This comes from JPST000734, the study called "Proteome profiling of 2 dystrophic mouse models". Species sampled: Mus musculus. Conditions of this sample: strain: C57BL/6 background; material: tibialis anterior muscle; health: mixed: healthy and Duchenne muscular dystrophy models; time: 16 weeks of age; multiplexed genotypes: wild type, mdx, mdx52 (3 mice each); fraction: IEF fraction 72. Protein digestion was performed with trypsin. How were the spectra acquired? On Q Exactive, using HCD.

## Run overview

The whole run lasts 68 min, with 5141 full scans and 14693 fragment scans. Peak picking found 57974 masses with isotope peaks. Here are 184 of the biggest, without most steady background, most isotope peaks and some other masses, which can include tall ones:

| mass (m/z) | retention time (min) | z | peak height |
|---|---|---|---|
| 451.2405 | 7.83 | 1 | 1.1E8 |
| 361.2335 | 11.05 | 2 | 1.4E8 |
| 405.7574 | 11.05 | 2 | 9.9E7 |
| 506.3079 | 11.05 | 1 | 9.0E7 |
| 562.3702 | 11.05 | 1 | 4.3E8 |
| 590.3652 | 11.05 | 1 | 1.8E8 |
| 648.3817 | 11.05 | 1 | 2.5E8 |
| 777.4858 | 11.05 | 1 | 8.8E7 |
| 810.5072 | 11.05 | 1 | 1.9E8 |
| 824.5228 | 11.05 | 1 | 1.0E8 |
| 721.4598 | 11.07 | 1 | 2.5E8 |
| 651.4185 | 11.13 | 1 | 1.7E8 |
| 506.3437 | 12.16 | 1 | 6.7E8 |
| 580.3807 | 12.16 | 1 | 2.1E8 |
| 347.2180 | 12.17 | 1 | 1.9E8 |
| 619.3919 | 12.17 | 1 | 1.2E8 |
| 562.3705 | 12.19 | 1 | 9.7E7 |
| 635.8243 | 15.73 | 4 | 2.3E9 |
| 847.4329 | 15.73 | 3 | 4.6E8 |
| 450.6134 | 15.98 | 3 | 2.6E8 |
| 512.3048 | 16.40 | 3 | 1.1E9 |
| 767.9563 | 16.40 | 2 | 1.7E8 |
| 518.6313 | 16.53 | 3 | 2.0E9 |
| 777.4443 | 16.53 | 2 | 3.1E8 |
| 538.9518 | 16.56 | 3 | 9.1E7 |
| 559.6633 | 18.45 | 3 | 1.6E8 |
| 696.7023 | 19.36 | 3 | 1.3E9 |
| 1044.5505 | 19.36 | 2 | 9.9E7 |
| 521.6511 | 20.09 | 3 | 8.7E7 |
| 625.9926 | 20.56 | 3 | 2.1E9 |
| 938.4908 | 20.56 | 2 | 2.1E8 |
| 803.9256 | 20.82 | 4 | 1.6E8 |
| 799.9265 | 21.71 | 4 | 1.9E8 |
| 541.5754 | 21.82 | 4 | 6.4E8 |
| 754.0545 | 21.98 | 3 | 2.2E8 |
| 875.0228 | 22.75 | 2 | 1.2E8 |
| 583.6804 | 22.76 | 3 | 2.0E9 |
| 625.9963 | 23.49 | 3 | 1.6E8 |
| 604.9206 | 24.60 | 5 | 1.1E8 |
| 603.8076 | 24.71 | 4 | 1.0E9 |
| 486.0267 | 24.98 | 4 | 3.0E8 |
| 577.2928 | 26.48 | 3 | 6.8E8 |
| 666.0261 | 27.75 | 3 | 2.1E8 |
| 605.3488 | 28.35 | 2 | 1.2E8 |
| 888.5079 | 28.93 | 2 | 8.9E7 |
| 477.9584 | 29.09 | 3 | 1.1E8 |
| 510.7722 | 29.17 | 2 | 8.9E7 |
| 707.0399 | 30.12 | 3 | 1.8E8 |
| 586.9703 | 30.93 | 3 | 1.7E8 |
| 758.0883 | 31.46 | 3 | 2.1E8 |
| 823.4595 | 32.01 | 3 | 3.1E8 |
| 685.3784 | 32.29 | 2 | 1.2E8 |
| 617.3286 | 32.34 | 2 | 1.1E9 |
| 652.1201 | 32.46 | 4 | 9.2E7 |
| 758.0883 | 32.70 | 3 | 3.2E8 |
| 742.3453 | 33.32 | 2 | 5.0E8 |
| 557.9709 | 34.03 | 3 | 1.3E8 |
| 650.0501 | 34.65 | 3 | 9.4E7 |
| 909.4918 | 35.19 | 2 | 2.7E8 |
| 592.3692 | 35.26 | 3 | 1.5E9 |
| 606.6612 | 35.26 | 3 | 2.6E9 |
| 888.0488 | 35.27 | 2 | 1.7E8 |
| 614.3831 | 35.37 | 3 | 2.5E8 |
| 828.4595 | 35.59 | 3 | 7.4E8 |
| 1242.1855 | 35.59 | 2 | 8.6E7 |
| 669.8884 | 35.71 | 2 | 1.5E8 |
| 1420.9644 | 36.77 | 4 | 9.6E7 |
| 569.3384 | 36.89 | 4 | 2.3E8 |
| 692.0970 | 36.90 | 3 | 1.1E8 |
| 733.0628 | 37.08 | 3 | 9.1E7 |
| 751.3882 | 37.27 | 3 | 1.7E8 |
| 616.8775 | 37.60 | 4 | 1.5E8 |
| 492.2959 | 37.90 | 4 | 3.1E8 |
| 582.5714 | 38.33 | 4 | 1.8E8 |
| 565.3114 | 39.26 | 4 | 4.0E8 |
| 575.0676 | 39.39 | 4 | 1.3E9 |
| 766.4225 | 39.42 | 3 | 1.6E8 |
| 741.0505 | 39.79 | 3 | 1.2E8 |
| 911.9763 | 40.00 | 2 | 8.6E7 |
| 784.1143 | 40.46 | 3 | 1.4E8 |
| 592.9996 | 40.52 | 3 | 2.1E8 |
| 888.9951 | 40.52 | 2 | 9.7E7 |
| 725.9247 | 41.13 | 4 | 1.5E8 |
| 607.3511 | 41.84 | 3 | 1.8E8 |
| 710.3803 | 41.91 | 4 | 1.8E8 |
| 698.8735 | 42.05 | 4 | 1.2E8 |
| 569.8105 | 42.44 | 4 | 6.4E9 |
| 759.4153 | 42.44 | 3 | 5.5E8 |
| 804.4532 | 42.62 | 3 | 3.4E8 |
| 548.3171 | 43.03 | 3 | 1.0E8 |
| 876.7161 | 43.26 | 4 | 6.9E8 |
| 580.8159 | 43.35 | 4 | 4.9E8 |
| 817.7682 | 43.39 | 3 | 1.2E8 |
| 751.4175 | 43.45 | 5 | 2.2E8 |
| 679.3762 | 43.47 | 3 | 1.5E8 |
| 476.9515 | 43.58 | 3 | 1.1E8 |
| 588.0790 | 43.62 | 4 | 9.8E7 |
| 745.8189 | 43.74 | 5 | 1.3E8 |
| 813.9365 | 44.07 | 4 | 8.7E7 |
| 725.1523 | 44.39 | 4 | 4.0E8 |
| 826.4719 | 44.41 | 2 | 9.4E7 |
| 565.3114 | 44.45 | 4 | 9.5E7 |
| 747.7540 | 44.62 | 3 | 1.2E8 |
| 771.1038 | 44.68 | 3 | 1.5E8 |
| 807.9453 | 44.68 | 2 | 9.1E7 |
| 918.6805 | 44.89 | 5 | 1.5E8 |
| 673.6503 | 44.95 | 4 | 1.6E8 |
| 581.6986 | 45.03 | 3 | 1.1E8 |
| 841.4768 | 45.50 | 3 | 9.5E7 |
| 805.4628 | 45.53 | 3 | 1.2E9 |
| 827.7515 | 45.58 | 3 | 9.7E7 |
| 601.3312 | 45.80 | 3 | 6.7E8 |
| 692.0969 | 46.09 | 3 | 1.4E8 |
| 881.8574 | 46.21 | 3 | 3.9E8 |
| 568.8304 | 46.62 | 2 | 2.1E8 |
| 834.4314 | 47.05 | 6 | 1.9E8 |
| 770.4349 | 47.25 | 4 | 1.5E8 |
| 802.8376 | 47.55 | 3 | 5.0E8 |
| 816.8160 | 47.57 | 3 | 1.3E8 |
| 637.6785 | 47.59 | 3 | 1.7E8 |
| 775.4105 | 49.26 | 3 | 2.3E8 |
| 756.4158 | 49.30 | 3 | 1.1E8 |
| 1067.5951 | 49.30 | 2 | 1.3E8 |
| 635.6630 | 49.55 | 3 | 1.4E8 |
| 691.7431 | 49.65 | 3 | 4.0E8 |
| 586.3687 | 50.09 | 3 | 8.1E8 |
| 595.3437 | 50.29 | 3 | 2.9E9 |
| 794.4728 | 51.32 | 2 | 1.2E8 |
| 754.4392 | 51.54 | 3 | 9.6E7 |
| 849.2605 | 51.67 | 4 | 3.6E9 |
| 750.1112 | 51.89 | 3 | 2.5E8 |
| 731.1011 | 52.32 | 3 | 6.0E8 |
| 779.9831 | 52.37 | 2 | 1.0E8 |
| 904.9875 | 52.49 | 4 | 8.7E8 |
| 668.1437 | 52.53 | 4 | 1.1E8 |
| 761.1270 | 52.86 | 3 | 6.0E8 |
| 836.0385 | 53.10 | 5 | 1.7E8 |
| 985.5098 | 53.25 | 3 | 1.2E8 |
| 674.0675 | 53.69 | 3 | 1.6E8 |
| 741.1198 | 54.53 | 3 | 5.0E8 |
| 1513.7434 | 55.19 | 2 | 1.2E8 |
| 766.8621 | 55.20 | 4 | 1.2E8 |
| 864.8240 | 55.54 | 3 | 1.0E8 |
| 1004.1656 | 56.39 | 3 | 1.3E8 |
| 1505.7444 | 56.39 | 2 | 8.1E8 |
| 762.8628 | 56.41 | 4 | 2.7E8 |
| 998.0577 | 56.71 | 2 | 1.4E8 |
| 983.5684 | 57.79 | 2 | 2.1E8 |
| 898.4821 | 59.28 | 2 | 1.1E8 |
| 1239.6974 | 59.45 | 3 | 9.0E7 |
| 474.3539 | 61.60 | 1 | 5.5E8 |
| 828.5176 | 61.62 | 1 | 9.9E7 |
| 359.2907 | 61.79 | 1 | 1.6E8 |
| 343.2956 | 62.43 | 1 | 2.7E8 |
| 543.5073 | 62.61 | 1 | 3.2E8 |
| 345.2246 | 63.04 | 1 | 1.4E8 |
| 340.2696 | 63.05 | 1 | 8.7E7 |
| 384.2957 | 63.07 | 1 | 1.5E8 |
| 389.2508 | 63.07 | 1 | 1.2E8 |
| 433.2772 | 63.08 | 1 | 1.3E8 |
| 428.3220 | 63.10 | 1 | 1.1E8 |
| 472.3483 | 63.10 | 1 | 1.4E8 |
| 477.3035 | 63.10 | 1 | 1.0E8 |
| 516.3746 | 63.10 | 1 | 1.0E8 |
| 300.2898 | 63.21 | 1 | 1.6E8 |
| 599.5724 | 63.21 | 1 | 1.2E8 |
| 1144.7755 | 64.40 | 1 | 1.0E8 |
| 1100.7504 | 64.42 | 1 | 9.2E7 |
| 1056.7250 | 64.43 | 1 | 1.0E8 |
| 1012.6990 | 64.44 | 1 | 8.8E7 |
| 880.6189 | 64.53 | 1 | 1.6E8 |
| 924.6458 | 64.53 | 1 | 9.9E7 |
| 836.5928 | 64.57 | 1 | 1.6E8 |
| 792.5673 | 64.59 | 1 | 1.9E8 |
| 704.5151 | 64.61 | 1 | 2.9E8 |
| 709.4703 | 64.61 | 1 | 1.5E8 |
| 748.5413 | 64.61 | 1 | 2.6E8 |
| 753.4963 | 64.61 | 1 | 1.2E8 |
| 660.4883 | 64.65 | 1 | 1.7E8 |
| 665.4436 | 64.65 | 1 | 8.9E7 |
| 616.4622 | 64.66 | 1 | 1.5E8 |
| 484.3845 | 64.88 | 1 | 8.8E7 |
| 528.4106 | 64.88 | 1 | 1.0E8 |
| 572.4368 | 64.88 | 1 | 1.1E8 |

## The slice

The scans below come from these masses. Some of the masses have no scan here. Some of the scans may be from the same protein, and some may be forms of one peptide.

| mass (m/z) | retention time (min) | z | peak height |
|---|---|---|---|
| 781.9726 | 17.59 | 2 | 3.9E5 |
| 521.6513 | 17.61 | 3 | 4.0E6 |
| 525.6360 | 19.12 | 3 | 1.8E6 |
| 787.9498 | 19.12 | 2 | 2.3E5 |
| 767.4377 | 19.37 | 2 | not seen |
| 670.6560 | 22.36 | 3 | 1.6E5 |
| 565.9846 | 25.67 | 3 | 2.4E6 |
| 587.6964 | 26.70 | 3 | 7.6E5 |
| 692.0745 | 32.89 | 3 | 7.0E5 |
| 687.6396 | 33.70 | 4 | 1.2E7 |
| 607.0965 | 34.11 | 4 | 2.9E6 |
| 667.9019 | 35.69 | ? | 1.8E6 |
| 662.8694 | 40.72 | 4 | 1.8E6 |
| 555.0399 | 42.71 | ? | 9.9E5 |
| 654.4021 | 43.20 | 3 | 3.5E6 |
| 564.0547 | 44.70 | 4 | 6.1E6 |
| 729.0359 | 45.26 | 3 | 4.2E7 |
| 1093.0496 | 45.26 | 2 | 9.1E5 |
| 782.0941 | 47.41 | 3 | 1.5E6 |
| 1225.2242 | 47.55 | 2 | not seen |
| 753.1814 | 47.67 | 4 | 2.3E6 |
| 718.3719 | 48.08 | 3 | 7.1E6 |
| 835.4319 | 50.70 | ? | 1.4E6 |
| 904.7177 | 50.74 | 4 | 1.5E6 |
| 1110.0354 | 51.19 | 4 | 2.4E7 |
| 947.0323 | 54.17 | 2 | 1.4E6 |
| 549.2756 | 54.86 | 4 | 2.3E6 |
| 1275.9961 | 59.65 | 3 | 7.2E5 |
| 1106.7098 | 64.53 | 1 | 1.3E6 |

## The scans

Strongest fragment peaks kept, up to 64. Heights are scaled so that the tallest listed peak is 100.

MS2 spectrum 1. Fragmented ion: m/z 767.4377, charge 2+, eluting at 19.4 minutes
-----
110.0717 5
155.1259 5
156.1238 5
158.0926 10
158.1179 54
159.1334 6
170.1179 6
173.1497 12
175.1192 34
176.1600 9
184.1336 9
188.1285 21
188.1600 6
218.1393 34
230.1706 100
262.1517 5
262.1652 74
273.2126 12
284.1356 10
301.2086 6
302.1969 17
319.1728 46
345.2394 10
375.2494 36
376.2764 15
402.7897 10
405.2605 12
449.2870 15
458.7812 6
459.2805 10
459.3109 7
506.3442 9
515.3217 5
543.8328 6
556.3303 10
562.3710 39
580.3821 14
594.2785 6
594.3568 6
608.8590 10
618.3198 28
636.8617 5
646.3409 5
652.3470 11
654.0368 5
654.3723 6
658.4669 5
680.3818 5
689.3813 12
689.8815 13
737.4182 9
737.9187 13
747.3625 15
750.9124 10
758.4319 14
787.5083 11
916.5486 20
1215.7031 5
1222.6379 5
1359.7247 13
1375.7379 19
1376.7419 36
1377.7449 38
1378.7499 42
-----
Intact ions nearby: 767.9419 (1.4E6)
Annotated peaks: y1-NH3 158.0926, y1 175.1192, whole tag 230.1706, y2 262.1517, a1 273.2126, b1 301.2086, y3 319.1728, b5^2 515.3217, b6^2 543.8328, y6 618.3198, b8^2 636.8617, b2 658.4669, b9^2 680.3818, y7 747.3625, p-H2O^2 758.4319, b3 787.5083, b4 916.5486, b7 1215.7031
Potential peptides:
1) (tmt)-AK(tmt)EELGEGSR	0.99

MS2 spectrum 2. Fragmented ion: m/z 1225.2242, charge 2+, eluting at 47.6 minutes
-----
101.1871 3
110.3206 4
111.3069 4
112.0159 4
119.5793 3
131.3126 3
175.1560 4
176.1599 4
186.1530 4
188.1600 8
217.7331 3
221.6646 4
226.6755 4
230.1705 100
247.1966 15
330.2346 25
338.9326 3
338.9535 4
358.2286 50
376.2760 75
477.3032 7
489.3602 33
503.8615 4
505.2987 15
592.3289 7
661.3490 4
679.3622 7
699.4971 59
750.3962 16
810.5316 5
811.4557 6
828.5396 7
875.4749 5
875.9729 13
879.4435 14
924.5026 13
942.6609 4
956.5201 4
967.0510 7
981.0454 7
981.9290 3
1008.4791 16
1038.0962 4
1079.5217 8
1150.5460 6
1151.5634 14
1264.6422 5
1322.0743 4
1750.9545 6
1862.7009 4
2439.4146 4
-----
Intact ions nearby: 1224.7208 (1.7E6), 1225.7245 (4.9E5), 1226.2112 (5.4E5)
Annotated peaks: whole tag 230.1705, a1 330.2346, b1 358.2286, y1 376.2760, a2 477.3032, y2 489.3602, b2 505.2987, b3 592.3289, b4-H2O 661.3490, b4 679.3622, y4 699.4971, b5 750.3962, y5-H2O 810.5316, y5 828.5396, b12^2 875.4749, b12^2 M+1 875.9729, b6 879.4435, b7 1008.4791, b8 1079.5217
Potential peptides:
1) (tmt)-QFSSAEEAALK(tmt)EPIIK(tmt) with an M+1 precursor	0.99

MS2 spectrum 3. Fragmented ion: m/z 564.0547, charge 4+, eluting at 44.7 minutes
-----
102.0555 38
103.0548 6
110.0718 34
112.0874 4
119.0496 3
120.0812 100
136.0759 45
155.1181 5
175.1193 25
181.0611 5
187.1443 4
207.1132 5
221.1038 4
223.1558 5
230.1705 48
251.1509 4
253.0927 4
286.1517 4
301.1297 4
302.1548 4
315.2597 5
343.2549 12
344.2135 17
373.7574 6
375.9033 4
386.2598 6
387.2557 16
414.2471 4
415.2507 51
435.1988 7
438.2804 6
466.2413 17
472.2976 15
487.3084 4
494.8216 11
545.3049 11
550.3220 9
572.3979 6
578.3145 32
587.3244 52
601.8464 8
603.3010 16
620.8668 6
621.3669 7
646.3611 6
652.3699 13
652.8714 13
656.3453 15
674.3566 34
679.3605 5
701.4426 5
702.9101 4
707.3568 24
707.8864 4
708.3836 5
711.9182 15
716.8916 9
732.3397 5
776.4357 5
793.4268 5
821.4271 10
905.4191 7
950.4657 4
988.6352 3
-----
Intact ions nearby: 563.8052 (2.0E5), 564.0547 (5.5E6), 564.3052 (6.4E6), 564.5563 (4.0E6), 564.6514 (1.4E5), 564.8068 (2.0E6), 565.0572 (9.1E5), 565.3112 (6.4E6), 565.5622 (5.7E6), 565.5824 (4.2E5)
Annotated peaks: E immonium 102.0555, H immonium 110.0718, R-NH3 immonium 112.0874, F immonium 120.0812, Y immonium 136.0759, y1 175.1193, whole tag 230.1705, y2-NH3 286.1517, int(HY) 301.1297, y4^2 302.1548, a1 315.2597, b1 343.2549, y3 466.2413, b2 472.2976, int(K(tmt)E) 487.3084, y6^2 545.3049, int(TLK(tmt)) 572.3979, b3 587.3244, y7^2 601.8464, y4 603.3010, a4 646.3611, y8^2 652.3699, y8^2 M+1 652.8714, b4-H2O 656.3453, b4 674.3566, int(ETLK(tmt)) 701.4426, y9-H2O^2 707.8864, y9-NH3^2 708.3836, y9^2 716.8916, y5 732.3397, a5 793.4268, b5 821.4271, b6 950.4657
Potential peptides:
1) (tmt)-LEDSFETLK(tmt)EHYQR	0.99

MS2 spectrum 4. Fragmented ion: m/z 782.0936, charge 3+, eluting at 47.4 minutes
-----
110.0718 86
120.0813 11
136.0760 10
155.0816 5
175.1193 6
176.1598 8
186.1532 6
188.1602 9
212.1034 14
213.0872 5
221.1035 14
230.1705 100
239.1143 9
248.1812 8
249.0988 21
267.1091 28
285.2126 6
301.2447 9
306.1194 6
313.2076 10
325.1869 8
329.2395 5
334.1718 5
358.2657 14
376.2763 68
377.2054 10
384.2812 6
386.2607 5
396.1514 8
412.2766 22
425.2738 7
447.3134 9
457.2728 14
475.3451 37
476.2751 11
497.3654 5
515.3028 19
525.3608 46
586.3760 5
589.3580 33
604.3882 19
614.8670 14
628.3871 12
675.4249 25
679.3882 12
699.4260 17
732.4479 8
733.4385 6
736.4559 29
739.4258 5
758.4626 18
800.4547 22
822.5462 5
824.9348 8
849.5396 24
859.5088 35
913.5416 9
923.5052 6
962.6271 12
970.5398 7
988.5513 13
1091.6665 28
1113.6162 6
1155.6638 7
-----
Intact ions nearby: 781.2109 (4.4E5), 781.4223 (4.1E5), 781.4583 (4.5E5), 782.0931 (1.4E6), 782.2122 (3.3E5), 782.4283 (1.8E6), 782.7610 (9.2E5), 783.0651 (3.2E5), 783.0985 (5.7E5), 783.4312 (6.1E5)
Annotated peaks: H immonium 110.0718, whole tag 230.1705, int(LPN) 325.1869, y1-H2O 358.2657, y1 376.2763, b1 377.2054, int(EHE) 396.1514, b2-CH4SO 412.2766, y2 475.3451, b2 476.2751, b3-CH4SO 525.3608, y3-H2O 586.3760, b3 589.3580, y3 604.3882, y4 675.4249, b5-CH4SO 736.4559, y5-CH4SO 758.4626, b5 800.4547, b6-CH4SO 849.5396, y6-CH4SO 859.5088, b6 913.5416, y6 923.5052, b7-CH4SO 962.6271, y7-CH4SO 988.5513, b8-CH4SO 1091.6665, b8 1155.6638
Potential peptides:
1) (tmt)-M(ox)VLPNLLEHETM(ox)AEVK(tmt)	0.99

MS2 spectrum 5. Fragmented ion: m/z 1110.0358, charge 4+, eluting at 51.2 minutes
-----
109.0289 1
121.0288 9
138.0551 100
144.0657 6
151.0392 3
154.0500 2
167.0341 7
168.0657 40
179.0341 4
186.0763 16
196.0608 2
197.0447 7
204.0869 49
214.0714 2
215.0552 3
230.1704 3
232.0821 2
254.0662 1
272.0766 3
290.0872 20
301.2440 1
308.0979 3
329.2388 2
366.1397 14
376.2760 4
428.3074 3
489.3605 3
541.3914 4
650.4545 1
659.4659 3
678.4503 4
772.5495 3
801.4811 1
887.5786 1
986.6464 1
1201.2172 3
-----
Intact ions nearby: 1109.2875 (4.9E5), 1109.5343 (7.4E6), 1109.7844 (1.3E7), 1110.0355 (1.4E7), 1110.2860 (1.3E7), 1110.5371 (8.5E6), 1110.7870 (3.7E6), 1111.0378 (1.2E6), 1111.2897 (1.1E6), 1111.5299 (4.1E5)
Annotated peaks: no ion series assigned
Potential peptides: none found

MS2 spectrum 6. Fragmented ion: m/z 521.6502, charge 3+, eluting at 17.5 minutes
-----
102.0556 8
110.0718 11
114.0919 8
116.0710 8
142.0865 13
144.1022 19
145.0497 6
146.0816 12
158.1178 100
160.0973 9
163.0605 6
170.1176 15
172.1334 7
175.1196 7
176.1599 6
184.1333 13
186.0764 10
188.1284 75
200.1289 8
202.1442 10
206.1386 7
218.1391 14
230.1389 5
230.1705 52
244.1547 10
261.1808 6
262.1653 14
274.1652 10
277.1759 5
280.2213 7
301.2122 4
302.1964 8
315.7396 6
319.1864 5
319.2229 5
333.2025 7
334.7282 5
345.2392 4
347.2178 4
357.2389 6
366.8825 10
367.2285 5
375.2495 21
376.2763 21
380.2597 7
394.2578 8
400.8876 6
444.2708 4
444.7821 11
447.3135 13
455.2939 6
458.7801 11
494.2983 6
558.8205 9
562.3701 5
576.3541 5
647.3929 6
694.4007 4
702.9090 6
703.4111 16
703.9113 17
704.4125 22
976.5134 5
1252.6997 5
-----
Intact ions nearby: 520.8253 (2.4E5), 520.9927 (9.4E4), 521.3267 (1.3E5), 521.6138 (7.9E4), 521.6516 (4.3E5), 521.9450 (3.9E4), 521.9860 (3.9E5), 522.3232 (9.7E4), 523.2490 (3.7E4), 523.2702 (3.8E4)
Annotated peaks: E immonium 102.0556, whole tag 230.1705, y1 376.2763, b3^2 394.2578, y2 447.3135, b4^2 458.7801, b5^2 494.2983, b6^2 558.8205, y3 576.3541, y4 647.3929, y7 976.5134
Potential peptides:
1) (tmt)-K(tmt)AEEAEAK(tmt)	0.90

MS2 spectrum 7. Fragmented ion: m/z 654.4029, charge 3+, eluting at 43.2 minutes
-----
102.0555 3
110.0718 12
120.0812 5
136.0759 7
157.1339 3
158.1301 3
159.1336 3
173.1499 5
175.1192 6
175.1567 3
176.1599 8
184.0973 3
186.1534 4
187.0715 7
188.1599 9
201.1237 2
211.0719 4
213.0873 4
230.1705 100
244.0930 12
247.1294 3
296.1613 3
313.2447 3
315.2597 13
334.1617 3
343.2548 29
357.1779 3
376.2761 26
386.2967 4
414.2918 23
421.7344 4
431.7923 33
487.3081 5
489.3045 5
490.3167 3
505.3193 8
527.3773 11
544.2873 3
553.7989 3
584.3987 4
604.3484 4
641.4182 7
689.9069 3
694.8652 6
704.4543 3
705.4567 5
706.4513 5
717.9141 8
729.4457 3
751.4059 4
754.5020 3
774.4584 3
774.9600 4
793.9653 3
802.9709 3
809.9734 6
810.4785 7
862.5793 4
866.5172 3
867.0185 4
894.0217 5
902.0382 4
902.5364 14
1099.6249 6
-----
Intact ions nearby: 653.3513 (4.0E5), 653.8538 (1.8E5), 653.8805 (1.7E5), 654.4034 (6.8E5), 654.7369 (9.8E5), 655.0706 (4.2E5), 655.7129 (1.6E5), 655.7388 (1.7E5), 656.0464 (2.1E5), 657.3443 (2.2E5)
Annotated peaks: E immonium 102.0555, whole tag 230.1705, a1 315.2597, b1 343.2548, y1 376.2761, a2 386.2967, b2 414.2918, y3^2 431.7923, y2-H2O 487.3081, y4^2 489.3045, y2 505.3193, b3 527.3773, b4 584.3987, y6^2 604.3484, b5 641.4182, y9^2 717.9141, b6 754.5020, y10^2 774.4584, y10^2 M+1 774.9600, y11^2 809.9734, y11^2 M+1 810.4785, y3 862.5793, b9 1099.6249
Potential peptides:
1) (tmt)-LALGGLTEDK(tmt)EK(tmt)	0.99

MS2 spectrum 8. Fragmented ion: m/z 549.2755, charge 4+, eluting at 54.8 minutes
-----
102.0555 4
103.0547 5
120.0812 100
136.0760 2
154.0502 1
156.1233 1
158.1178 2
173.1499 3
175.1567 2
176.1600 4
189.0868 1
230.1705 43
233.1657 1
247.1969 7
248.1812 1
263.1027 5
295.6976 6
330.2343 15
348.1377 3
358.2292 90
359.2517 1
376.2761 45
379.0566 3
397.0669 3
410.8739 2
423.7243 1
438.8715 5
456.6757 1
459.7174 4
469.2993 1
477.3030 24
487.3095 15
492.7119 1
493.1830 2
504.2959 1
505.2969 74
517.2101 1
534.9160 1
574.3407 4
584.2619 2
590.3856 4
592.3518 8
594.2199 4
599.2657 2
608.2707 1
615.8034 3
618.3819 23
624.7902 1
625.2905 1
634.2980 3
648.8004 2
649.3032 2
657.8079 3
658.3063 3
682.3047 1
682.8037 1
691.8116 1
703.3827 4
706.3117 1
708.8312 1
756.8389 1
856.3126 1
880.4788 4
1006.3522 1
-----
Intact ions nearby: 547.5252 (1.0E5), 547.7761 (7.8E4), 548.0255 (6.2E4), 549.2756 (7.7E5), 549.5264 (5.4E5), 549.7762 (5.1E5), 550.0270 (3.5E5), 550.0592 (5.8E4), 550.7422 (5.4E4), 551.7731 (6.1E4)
Annotated peaks: E immonium 102.0555, F immonium 120.0812, whole tag 230.1705, int(FD) 263.1027, a1 330.2343, b1 358.2292, y1-NH3 359.2517, y1 376.2761, a2 477.3030, y2-H2O 487.3095, y7-H2O^2 492.7119, b2 505.2969, y3-H2O 574.3407, a3 590.3856, y3 592.3518, y9-H2O^2 599.2657, y9^2 608.2707, b3 618.3819, y10-H2O^2 648.8004, y10-H2O^2 M+1 649.3032, y10^2 657.8079, y10^2 M+1 658.3063, y4-H2O 703.3827, y11-H2O^2 706.3117, b5 880.4788
Potential peptides:
1) (tmt)-QFIFDVVNEGGESEK(tmt) and a calcium ion in place of two protons (+37.947 Da), position not fixed by the fragments	0.90

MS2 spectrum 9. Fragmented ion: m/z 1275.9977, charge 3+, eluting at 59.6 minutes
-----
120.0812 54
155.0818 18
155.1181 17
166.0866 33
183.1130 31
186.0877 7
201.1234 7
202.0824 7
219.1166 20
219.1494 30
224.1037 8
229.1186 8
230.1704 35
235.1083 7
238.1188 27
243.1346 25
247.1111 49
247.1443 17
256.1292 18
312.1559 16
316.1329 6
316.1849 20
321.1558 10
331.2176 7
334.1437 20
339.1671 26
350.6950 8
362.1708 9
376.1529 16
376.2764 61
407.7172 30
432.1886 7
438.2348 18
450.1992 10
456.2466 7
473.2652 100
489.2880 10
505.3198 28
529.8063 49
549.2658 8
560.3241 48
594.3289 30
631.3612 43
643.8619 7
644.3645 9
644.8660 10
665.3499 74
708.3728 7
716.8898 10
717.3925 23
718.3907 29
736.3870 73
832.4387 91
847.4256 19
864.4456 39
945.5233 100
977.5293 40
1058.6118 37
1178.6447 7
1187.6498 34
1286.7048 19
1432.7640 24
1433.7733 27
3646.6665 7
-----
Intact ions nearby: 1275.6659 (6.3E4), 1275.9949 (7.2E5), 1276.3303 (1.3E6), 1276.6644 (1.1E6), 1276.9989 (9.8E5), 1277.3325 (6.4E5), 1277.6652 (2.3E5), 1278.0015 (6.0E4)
Annotated peaks: F immonium 120.0812, int(PG) 155.0818, int(TV-H2O) 183.1130, int(GQ) 186.0877, int(TV) 201.1234, int(SN) 202.0824, int(VM(ox)-CO) 219.1166, int(VF-CO) 219.1494, int(EV) 229.1186, whole tag 230.1704, int(PGT-H2O) 238.1188, int(IE) 243.1346, int(VM(ox)) 247.1111, int(VF) 247.1443, int(PGT) 256.1292, int(SVM(ox)-H2O) 316.1329, b1 331.2176, int(SVM(ox)) 334.1437, int(FVD) 362.1708, int(M(ox)VE) 376.1529, y1 376.2764, int(PGTTV) 456.2466, b3 489.2880, y2 505.3198, b4 560.3241, b5 631.3612, y3 665.3499, y11-NH3^2 708.3728, y11^2 716.8898, b6 718.3907, y4 736.3870, b7 832.4387, y5-NH3 847.4256, y5 864.4456, b8 945.5233, y6 977.5293, b9 1058.6118, b10 1187.6498, b11 1286.7048, y11 1432.7640, b12 1433.7733
Potential peptides:
1) (tmt)-TGTAASNLIEVFVDGQSVM(ox)VEPGTTVLQAC(cam)EK(tmt)	0.98

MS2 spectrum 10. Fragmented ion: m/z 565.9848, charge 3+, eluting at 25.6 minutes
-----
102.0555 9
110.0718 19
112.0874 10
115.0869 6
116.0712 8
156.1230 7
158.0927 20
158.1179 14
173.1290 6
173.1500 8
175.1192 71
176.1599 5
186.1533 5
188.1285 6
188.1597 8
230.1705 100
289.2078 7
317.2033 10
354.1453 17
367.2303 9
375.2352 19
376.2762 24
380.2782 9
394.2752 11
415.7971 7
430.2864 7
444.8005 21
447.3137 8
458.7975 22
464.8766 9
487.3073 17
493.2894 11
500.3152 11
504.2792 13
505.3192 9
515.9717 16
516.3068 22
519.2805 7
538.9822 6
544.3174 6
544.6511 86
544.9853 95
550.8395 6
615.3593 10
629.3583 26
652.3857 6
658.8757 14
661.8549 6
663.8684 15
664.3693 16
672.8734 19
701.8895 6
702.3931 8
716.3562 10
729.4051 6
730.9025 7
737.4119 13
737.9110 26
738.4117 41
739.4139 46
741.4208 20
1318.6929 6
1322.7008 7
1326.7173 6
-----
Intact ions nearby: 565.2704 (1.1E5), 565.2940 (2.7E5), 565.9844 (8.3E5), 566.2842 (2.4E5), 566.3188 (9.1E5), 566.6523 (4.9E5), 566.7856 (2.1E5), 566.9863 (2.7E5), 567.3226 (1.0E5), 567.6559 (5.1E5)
Annotated peaks: E immonium 102.0555, R-NH3 immonium 112.0874, y1-NH3 158.0927, y1 175.1192, whole tag 230.1705, a1 289.2078, b1 317.2033, y3 375.2352, b3^2 394.2752, b2 430.2864, b4^2 458.7975, y4 504.2792, p-CH4SO^3 544.6511, p-CH4SO^3 M+1 544.9853, y6-CH4SO 716.3562
Potential peptides:
1) (tmt)-SLK(tmt)EM(ox)EESIR	0.99

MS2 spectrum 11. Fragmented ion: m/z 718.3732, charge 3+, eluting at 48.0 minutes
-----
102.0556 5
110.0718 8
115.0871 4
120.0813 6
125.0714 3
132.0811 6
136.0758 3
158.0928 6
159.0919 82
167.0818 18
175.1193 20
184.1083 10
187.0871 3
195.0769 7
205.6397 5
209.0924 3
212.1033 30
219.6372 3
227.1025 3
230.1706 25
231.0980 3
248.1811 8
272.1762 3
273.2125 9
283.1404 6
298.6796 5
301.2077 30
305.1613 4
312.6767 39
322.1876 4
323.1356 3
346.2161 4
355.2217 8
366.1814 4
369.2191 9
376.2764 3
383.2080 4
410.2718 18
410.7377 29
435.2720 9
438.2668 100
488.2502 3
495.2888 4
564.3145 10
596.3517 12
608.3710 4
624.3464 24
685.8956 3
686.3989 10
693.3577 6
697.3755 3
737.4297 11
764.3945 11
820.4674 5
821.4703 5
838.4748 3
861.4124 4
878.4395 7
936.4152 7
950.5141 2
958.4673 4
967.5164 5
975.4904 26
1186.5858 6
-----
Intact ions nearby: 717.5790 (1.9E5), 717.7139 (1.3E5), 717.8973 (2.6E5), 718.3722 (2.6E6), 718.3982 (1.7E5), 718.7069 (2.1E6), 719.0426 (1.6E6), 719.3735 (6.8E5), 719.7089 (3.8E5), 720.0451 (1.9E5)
Annotated peaks: E immonium 102.0556, H immonium 110.0718, F immonium 120.0813, y1-NH3 158.0928, W immonium 159.0919, y1 175.1193, int(PN-CO) 184.1083, int(EP-H2O) 209.0924, int(PN) 212.1033, b2^2 219.6372, int(EP) 227.1025, whole tag 230.1706, int(TE) 231.0980, a1 273.2125, int(PNA) 283.1404, b1 301.2077, y2-NH3 305.1613, b3^2 312.6767, y2 322.1876, b4^2 369.2191, a2 410.2718, b5-H2O^2 410.7377, y3 435.2720, b2 438.2668, y8^2 488.2502, y4 564.3145, a3 596.3517, b3 624.3464, y5 693.3577, b4 737.4297, y6 764.3945, b5-H2O 820.4674, b5-H2O M+1 821.4703, b5 838.4748, y7-NH3 861.4124, y7 878.4395, y8-NH3 958.4673, b6 967.5164, y8 975.4904, y10 1186.5858
Potential peptides:
1) (tmt)-AHWLTEPNPNAEELFR	0.99

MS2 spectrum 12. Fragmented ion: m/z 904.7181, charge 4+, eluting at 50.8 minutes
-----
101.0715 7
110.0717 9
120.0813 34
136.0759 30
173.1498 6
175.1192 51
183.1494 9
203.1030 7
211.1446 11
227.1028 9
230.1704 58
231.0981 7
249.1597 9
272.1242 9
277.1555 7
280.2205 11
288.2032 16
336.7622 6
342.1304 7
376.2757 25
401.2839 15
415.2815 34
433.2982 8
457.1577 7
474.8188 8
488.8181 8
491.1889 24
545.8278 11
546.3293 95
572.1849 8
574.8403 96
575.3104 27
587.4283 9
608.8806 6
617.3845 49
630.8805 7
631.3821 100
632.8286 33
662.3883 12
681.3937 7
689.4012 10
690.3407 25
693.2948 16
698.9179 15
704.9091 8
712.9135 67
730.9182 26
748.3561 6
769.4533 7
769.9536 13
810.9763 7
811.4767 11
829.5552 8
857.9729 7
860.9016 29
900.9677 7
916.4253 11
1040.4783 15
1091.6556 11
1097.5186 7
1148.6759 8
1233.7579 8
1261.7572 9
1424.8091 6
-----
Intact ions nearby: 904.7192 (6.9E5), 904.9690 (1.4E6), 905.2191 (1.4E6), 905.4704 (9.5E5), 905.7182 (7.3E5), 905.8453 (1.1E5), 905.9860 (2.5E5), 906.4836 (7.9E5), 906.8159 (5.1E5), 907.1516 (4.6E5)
Annotated peaks: Q immonium 101.0715, F immonium 120.0813, Y immonium 136.0759, y1 175.1192, int(TE-CO) 203.1030, int(PE) 227.1028, whole tag 230.1704, int(TE) 231.0981, int(LY-CO) 249.1597, int(LY) 277.1555, int(PED) 342.1304, b3^2 415.2815, int(PEDD) 457.1577, b4^2 488.8181, y3-NH3 491.1889, b5^2 546.3293, int(PEDDD) 572.1849, b6^2 574.8403, y7^2 575.3104, b1 587.4283, b7^2 631.3821, y8^2 632.8286, y9^2 690.3407, y5 693.2948, b8^2 712.9135, b9^2 769.4533, b10-H2O^2 810.9763, b10-H2O^2 M+1 811.4767, b3 829.5552, y12^2 860.9016, y13-NH3^2 916.4253, b5 1091.6556, b6 1148.6759, a7 1233.7579, b7 1261.7572, b8 1424.8091
Potential peptides:
1) (tmt)-K(tmt)LEFDGLYITEQPEDDDVK(tmt)GQW(diox)DR	0.85

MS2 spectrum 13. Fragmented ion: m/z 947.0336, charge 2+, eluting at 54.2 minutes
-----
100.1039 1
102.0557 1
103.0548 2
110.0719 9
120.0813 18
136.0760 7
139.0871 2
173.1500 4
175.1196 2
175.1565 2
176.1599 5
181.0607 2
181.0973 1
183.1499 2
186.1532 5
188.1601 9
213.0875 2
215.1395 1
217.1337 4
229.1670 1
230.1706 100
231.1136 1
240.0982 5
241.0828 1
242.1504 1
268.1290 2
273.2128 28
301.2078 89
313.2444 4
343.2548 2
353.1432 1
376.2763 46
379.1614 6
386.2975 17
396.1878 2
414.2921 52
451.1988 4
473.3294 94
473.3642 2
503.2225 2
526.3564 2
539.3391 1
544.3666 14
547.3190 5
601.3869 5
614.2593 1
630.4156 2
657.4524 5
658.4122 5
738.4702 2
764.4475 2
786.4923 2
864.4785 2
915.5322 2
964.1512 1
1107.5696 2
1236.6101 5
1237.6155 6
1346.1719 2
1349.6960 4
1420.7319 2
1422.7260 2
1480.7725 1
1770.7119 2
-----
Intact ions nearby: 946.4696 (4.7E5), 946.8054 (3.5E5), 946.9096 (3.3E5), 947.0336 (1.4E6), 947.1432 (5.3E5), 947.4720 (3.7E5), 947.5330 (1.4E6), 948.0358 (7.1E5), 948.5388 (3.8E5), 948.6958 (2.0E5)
Annotated peaks: E immonium 102.0557, H immonium 110.0719, whole tag 230.1706, y1 376.2763, int(SHPE) 451.1988, y2 473.3294, y3-H2O 526.3564, y3 544.3666, y4 657.4524, y5 786.4923, b8 1107.5696, b9 1236.6101, b9 M+1 1237.6155, b10 1349.6960, b11 1420.7319
Potential peptides:
1) (tmt)-DLASHPEQELAPK(tmt)	0.35

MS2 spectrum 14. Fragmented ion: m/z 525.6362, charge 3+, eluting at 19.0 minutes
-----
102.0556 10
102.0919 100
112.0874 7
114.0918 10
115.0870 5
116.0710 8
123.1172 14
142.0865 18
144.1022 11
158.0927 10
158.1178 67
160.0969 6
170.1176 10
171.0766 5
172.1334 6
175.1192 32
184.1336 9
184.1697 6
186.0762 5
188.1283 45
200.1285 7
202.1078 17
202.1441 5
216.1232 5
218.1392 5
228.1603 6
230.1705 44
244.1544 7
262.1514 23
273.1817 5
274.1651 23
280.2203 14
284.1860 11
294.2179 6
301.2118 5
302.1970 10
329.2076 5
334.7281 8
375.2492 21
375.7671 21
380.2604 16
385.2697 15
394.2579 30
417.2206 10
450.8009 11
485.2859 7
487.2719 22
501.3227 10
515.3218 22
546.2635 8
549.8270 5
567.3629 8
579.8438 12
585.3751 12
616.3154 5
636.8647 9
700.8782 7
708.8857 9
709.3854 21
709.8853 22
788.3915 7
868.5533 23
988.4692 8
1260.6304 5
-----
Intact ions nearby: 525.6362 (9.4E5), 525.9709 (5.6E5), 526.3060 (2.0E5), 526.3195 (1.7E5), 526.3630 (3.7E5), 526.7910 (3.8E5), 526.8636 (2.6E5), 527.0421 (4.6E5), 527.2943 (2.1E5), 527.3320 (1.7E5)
Annotated peaks: E immonium 102.0556, R-NH3 immonium 112.0874, y1-NH3 158.0927, y1 175.1192, whole tag 230.1705, b1^2 294.2179, b3^2 394.2579, y3 417.2206, b4^2 450.8009, b5^2 515.3218, y4 546.2635, b6^2 579.8438, b7^2 636.8647, y6 788.3915, y8 988.4692
Potential peptides:
1) (tmt)-K(tmt)AELEENQR	0.99

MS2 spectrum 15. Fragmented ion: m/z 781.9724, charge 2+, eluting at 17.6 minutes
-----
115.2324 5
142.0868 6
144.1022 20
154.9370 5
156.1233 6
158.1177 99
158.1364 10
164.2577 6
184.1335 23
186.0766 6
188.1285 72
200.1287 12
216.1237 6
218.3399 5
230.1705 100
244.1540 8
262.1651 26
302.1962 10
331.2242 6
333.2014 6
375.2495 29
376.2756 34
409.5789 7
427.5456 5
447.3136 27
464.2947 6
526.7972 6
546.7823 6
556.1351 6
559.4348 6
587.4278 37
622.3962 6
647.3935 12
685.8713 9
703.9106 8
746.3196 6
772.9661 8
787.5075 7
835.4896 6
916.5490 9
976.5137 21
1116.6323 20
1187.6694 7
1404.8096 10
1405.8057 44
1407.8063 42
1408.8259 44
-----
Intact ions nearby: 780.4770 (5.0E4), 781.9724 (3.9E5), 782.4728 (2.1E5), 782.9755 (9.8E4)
Same neutral mass as scan 6, in a different charge state and at about the same time. The peaks in common include that scan's y1, y2, y4 and y7.
Annotated peaks: whole tag 230.1705, y1 376.2756, y2 447.3136, a1 559.4348, b1 587.4278, y4 647.3935, p-H2O^2 772.9661, b3 787.5075, b4 916.5490, y7 976.5137, b6 1116.6323, b7 1187.6694
Potential peptides:
1) (tmt)-K(tmt)AEEAEAK(tmt)	0.95

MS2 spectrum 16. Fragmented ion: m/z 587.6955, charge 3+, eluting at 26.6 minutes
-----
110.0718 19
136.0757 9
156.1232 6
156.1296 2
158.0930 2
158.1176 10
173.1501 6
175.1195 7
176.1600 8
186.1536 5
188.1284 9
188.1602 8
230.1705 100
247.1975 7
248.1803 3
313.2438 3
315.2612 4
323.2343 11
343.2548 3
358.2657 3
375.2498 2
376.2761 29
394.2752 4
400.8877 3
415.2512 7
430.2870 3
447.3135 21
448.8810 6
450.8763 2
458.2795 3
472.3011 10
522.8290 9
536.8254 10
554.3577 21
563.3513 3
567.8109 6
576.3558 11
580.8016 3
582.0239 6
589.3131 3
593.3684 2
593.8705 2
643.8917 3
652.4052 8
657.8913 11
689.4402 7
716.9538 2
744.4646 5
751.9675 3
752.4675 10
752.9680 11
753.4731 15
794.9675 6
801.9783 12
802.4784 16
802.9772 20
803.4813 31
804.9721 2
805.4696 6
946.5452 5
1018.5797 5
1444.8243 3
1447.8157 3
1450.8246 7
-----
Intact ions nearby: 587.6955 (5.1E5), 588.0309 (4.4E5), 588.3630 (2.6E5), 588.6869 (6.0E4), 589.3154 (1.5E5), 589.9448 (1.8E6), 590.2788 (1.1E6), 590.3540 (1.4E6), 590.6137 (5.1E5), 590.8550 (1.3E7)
Annotated peaks: whole tag 230.1705, y1-H2O 358.2657, y1 376.2761, a1 430.2870, y2 447.3135, b1 458.2795, b3^2 472.3011, b4^2 536.8254, y3 576.3558, p-NH3^3 582.0239, b5^2 593.3684, b5^2 M+1 593.8705, y7-NH3^2 643.8917, y7^2 652.4052, b6^2 657.8913, y4 689.4402, y6 946.5452
Potential peptides:
1) (tmt)-K(succ)K(tmt)QELEAK(tmt)	0.90

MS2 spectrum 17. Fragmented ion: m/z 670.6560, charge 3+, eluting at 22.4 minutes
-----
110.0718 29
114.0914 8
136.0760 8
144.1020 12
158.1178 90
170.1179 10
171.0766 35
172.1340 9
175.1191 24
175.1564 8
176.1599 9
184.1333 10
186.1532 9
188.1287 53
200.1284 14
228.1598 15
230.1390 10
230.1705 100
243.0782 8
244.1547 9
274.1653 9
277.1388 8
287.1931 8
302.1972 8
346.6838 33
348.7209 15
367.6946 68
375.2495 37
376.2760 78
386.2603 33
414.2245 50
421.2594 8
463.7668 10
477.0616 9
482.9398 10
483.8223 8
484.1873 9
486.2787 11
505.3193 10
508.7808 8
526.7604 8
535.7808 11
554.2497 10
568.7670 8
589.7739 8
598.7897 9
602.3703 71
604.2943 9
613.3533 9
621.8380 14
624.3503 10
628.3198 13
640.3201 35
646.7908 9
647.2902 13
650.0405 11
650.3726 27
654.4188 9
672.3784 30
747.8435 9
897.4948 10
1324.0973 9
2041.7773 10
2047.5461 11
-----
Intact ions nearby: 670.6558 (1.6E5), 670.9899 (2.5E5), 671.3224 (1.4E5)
Annotated peaks: whole tag 230.1705, y2-H2O^2 244.1547, b1 287.1931, b5^2 348.7209, y1 376.2760, b2 386.2603, y2 505.3193, b8^2 554.2497, b9^2 589.7739, y3 602.3703, b10^2 647.2902
Potential peptides:
1) (tmt)-GVPGREEDADDPEK(tmt) and a calcium ion in place of two protons (+37.947 Da), position not fixed by the fragments	0.90

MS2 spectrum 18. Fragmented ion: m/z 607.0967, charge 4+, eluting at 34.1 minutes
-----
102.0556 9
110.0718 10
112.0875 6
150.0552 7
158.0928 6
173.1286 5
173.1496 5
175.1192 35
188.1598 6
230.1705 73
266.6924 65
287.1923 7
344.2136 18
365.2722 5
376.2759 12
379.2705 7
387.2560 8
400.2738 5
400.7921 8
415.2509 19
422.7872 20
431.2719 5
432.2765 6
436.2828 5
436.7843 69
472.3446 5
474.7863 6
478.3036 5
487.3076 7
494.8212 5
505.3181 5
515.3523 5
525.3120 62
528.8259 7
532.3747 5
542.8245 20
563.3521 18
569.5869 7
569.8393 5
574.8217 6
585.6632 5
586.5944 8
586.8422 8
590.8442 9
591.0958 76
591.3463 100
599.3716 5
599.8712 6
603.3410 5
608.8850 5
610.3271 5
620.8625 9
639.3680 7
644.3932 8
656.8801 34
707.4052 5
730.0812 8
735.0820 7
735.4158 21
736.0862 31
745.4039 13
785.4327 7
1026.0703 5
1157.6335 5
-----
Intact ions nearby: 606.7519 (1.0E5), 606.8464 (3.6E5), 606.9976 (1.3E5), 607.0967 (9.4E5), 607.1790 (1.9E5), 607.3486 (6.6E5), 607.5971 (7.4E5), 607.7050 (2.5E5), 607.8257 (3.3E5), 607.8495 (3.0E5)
Annotated peaks: E immonium 102.0556, R-NH3 immonium 112.0875, y1-NH3 158.0928, y1 175.1192, whole tag 230.1705, y2^2 266.6924, b1 287.1923, b3^2 379.2705, b2 400.2738, y5^2 431.2719, b4^2 436.7843, y6^2 474.7863, y2-NH3 515.3523, y7^2 525.3120, y2 532.3747, b6^2 574.8217, p-CH4SO^4 591.0958, p-CH4SO^4 M+1 591.3463, y9^2 639.3680, y3-NH3 644.3932
Potential peptides:
1) (tmt)-GLK(tmt)DM(ox)ELDTSSIEK(tmt)R	0.99

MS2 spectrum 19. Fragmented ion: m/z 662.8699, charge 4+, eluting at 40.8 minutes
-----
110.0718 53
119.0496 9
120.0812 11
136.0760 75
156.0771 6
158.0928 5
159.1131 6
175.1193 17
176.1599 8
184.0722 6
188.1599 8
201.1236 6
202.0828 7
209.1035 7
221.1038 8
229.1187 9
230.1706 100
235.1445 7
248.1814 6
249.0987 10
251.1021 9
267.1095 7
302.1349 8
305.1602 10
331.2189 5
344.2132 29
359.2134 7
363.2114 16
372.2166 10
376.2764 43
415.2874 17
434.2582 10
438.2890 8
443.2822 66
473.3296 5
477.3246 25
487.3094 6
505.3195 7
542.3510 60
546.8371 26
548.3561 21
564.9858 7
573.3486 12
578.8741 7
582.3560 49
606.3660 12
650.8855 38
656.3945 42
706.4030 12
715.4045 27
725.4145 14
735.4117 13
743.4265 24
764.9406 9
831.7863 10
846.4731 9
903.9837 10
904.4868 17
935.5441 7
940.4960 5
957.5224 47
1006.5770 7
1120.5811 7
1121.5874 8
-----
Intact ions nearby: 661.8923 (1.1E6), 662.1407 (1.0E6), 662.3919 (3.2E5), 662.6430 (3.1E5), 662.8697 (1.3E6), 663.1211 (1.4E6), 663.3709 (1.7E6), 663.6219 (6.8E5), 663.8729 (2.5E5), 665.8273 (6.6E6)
Annotated peaks: H immonium 110.0718, Y immonium 136.0760, int(NS-H2O) 184.0722, int(VE-CO) 201.1236, int(NS) 202.0828, int(HA) 209.1035, int(VE) 229.1187, whole tag 230.1706, int(EH-H2O) 249.0987, int(EH) 267.1095, int(SVD) 302.1349, b1 344.2132, y1 376.2764, a2 415.2874, y7^3 434.2582, b2 443.2822, y2 477.3246, int(K(tmt)E) 487.3094, b3 542.3510, y5^2 546.8371, y6-H2O^2 573.3486, y6^2 582.3560, y3 606.3660, y7^2 650.8855, b4 656.3945, y8-H2O^2 706.4030, y8^2 715.4045, b5-H2O 725.4145, y4 735.4117, b5 743.4265, y9^2 764.9406, y10^2 846.4731, y11^2 903.9837, y11^2 M+1 904.4868, b7-NH3 940.4960, b7 957.5224, b8 1120.5811, b8 M+1 1121.5874
Potential peptides:
1) (tmt)-NVVNSVDYVEHAK(tmt)EETK(tmt)	0.99

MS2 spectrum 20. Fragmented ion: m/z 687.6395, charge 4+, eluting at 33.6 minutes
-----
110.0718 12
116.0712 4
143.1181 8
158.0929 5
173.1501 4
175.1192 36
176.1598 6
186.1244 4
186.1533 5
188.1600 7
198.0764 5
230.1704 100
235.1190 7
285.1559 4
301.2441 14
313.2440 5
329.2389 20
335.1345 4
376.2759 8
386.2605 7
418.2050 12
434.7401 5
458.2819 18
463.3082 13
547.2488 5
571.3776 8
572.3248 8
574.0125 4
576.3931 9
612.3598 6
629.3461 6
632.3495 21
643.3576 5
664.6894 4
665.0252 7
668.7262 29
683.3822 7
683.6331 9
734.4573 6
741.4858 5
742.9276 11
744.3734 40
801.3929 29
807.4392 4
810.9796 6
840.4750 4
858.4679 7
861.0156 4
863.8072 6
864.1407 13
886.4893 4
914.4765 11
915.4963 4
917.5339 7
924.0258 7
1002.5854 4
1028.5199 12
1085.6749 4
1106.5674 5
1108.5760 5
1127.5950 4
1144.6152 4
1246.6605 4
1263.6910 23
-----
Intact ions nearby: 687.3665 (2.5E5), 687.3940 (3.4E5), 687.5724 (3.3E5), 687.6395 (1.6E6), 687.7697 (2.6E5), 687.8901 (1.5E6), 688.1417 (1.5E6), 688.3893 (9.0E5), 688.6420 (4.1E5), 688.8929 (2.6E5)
Annotated peaks: y1-NH3 158.0929, y1 175.1192, whole tag 230.1704, int(GIN) 285.1559, a1 301.2441, b1 329.2389, y3 418.2050, b2 458.2819, y4 547.2488, int(NVK(tmt)) 571.3776, b3 572.3248, y10^3 574.0125, b4 629.3461, y8^2 632.3495, y13^3 668.7262, p-NH3^4 683.3822, p-NH3^4 M+1 683.6331, b10^2 742.9276, b5 744.3734, b6 801.3929, y9^2 810.9796, y5-H2O 886.4893, b7 914.4765, y11^2 917.5339, y13^2 1002.5854, b8 1028.5199, b9 1127.5950, y8-NH3 1246.6605, y8 1263.6910
Potential peptides:
1) (tmt)-VENGDGINVK(tmt)PVYK(tmt)ENER	0.50
2) (tmt)-VENGDGLNVK(tmt)PVYK(tmt)ENER	0.50
These differ only by I and L, which have the same mass.

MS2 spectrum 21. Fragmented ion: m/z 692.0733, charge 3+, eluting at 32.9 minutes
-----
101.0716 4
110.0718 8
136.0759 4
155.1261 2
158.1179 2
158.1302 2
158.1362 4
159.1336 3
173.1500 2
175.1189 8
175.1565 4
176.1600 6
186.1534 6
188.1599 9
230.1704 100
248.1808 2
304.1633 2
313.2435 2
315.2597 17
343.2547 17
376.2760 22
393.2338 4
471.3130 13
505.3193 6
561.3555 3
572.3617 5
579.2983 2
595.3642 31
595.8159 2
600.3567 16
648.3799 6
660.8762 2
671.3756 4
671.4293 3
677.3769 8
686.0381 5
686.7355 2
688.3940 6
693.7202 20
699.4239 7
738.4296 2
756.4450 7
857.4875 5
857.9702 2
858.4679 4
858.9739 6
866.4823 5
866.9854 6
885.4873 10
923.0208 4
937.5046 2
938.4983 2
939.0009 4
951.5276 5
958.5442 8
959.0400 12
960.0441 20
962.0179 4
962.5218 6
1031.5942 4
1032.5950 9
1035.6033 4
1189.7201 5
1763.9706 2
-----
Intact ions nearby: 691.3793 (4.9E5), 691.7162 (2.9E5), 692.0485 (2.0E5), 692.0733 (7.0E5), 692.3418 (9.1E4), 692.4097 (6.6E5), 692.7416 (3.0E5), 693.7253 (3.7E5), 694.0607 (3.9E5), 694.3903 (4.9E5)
Annotated peaks: Q immonium 101.0716, whole tag 230.1704, a1 315.2597, b1 343.2547, y1 376.2760, b2 471.3130, y2 505.3193, a3 572.3617, y6^2 595.3642, b3 600.3567, y3 648.3799, a4 671.4293, y8^2 688.3940, b4 699.4239, b5-H2O 738.4296, b5 756.4450, y11-NH3^2 857.9702, y11^2 866.4823, y11^2 M+1 866.9854, b6 885.4873, y6 1189.7201
Potential peptides:
1) (tmt)-IQEVGEPSK(tmt)E(me)EK(tmt)	0.90

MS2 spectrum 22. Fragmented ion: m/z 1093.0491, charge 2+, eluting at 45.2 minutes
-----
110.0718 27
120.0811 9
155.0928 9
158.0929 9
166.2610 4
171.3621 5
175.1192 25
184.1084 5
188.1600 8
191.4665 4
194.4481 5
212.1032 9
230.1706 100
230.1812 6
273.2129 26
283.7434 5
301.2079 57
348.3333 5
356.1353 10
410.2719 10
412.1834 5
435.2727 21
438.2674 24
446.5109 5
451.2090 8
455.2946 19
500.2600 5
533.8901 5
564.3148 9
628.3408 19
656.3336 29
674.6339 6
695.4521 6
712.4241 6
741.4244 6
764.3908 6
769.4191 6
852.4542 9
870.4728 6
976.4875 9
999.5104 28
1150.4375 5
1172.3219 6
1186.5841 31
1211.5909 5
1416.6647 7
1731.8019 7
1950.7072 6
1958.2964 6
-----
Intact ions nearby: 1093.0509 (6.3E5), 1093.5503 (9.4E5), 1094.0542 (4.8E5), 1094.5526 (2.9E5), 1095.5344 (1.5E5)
Compared with scan 11, this peptide measures about 31.99 Da heavier. The peaks in common include that scan's b1, b2, y1, y3, y4, y6 and y10. Moved by the same mass: scan 11's b3 to 656.3336, b4 to 769.4191, b5 to 870.4728, b6 to 999.5104.
Annotated peaks: H immonium 110.0718, F immonium 120.0811, y1-NH3 158.0929, y1 175.1192, int(PN-CO) 184.1084, int(PN) 212.1032, whole tag 230.1706, a1 273.2129, b1 301.2079, int(HW(diox)) 356.1353, a2 410.2719, int(PNAE) 412.1834, y3 435.2727, b2 438.2674, y4 564.3148, a3 628.3408, b3 656.3336, a4 741.4244, y6 764.3908, b4 769.4191, b5-H2O 852.4542, b5 870.4728, b6 999.5104, y10 1186.5841, y12 1416.6647
Potential peptides:
1) (tmt)-AHW(diox)LTEPNPNAEELFR	0.90

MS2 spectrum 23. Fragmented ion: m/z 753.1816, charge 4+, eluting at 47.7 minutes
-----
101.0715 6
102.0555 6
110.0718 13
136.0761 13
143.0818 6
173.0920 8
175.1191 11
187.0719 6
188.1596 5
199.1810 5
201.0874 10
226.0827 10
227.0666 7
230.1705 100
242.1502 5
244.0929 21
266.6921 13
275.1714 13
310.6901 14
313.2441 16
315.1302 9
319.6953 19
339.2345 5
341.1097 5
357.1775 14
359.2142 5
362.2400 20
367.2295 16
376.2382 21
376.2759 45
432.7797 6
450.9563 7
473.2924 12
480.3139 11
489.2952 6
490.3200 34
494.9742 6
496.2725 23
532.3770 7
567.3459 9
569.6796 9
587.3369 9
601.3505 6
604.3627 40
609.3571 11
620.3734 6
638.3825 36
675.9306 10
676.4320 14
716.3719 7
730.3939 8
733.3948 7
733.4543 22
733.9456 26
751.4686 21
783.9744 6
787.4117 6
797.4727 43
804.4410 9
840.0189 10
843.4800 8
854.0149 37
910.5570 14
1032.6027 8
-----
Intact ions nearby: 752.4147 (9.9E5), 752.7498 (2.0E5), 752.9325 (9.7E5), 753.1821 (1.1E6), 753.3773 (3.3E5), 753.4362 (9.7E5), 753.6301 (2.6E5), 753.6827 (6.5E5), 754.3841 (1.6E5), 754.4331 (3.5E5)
Annotated peaks: Q immonium 101.0715, E immonium 102.0555, H immonium 110.0718, int(AA) 143.0818, int(AE-CO) 173.0920, int(DA) 187.0719, int(AE) 201.0874, whole tag 230.1705, int(QL) 242.1502, int(DQ) 244.0929, b3-H2O^2 275.1714, b4-H2O^2 310.6901, int(QDA) 315.1302, b4^2 319.6953, a1 339.2345, int(DQL) 357.1775, b1 367.2295, b5^2 376.2382, y1 376.2759, b6^2 432.7797, b8^3 450.9563, y2-NH3 473.2924, b2 480.3139, b9^3 489.2952, y2 490.3200, b3 567.3459, b11^3 569.6796, y3-NH3 587.3369, int(K(tmt)DQ) 601.3505, y3 604.3627, b4-H2O 620.3734, b4 638.3825, b8^2 675.9306, b8^2 M+1 676.4320, y4-NH3 716.3719, int(EK(tmt)DQ) 730.3939, b5 751.4686, y5-NH3 787.4117, b10^2 797.4727, y5 804.4410, b11^2 854.0149, b12^2 910.5570
Potential peptides:
1) (tmt)-HLSAILEK(tmt)DQLIQDAAAENNK(tmt) with an M+1 precursor	0.98

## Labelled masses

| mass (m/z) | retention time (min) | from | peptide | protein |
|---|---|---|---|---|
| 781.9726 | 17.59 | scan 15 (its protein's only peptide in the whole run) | (tmt)-K(tmt)AEEAEAK(tmt) | Ubap1 (rests on one peptide) |
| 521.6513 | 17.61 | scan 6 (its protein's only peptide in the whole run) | (tmt)-K(tmt)AEEAEAK(tmt) | Ubap1 (rests on one peptide) |
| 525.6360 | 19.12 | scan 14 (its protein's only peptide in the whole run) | (tmt)-K(tmt)AELEENQR | Atrx (rests on one peptide) |
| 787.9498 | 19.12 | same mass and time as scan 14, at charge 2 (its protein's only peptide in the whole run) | (tmt)-K(tmt)AELEENQR | Atrx (rests on one peptide) |
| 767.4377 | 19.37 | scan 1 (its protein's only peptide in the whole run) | (tmt)-AK(tmt)EELGEGSR | Tmem38a (rests on one peptide) |
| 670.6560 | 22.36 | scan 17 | (tmt)-GVPGREEDADDPEK(tmt) with a calcium ion in place of two protons (+37.947 Da); the site is not settled | Ryr1 |
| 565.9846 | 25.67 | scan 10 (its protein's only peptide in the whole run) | (tmt)-SLK(tmt)EM(ox)EESIR | Prkcsh (rests on one peptide) |
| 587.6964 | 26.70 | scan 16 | (tmt)-K(succ)K(tmt)QELEAK(tmt) | Ryr1 |
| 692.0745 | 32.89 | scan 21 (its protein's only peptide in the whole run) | (tmt)-IQEVGEPSK(tmt)E(me)EK(tmt) | Sec62 (rests on one peptide) |
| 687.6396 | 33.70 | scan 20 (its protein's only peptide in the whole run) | (tmt)-VENGDGINVK(tmt)PVYK(tmt)ENER (I or L uncertain) | Cfh (rests on one peptide) |
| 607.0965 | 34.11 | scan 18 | (tmt)-GLK(tmt)DM(ox)ELDTSSIEK(tmt)R | Ryr1 |
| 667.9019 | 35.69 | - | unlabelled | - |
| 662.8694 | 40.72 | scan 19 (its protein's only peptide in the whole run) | (tmt)-NVVNSVDYVEHAK(tmt)EETK(tmt) | Stx2 (rests on one peptide) |
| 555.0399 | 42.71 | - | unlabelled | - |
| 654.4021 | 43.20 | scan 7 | (tmt)-LALGGLTEDK(tmt)EK(tmt) | Golgb1 |
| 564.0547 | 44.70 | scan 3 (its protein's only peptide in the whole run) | (tmt)-LEDSFETLK(tmt)EHYQR | Tmcc1 (rests on one peptide) |
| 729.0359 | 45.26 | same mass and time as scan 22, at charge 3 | (tmt)-AHW(diox)LTEPNPNAEELFR | Ryr1 |
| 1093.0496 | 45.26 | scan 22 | (tmt)-AHW(diox)LTEPNPNAEELFR | Ryr1 |
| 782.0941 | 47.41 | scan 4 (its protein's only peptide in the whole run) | (tmt)-M(ox)VLPNLLEHETM(ox)AEVK(tmt) | Sfrp1 (rests on one peptide) |
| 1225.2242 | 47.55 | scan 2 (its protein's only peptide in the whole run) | (tmt)-QFSSAEEAALK(tmt)EPIIK(tmt) with an M+1 precursor | Mccc2 (rests on one peptide) |
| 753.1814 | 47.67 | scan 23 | (tmt)-HLSAILEK(tmt)DQLIQDAAAENNK(tmt) with an M+1 precursor | Golgb1 |
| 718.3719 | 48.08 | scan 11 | (tmt)-AHWLTEPNPNAEELFR | Ryr1 |
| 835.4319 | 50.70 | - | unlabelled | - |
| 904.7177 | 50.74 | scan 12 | (tmt)-K(tmt)LEFDGLYITEQPEDDDVK(tmt)GQW(diox)DR | Ryr1 |
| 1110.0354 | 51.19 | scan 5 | unlabelled | - |
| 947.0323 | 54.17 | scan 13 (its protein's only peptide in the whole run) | (tmt)-DLASHPEQELAPK(tmt) (only a guess) | Slc38a10, if the peptide is right (rests on one peptide) |
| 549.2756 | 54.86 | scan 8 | (tmt)-QFIFDVVNEGGESEK(tmt), carrying a calcium ion in place of two protons (+37.947 Da) at an undetermined site | Ryr1 |
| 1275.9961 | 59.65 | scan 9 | (tmt)-TGTAASNLIEVFVDGQSVM(ox)VEPGTTVLQAC(cam)EK(tmt) | Ndufs1 |
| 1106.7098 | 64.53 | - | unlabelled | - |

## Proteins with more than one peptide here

- Scans 7 and 23: 2 peptides of Golgb1 protein (Golgb1, B2RWW2). These scans cover residues 1563-1574 and 2475-2495 of its 3238 residues.
- Scans 8, 11, 12, 16, 17, 18 and 22: 6 peptides of Ryanodine receptor 1 (Ryr1, E9PZQ0). These scans cover residues 2891-2898, 2941-2955, 3422-3437, 3579-3592, 4219-4233 and 4678-4701 of its 5035 residues.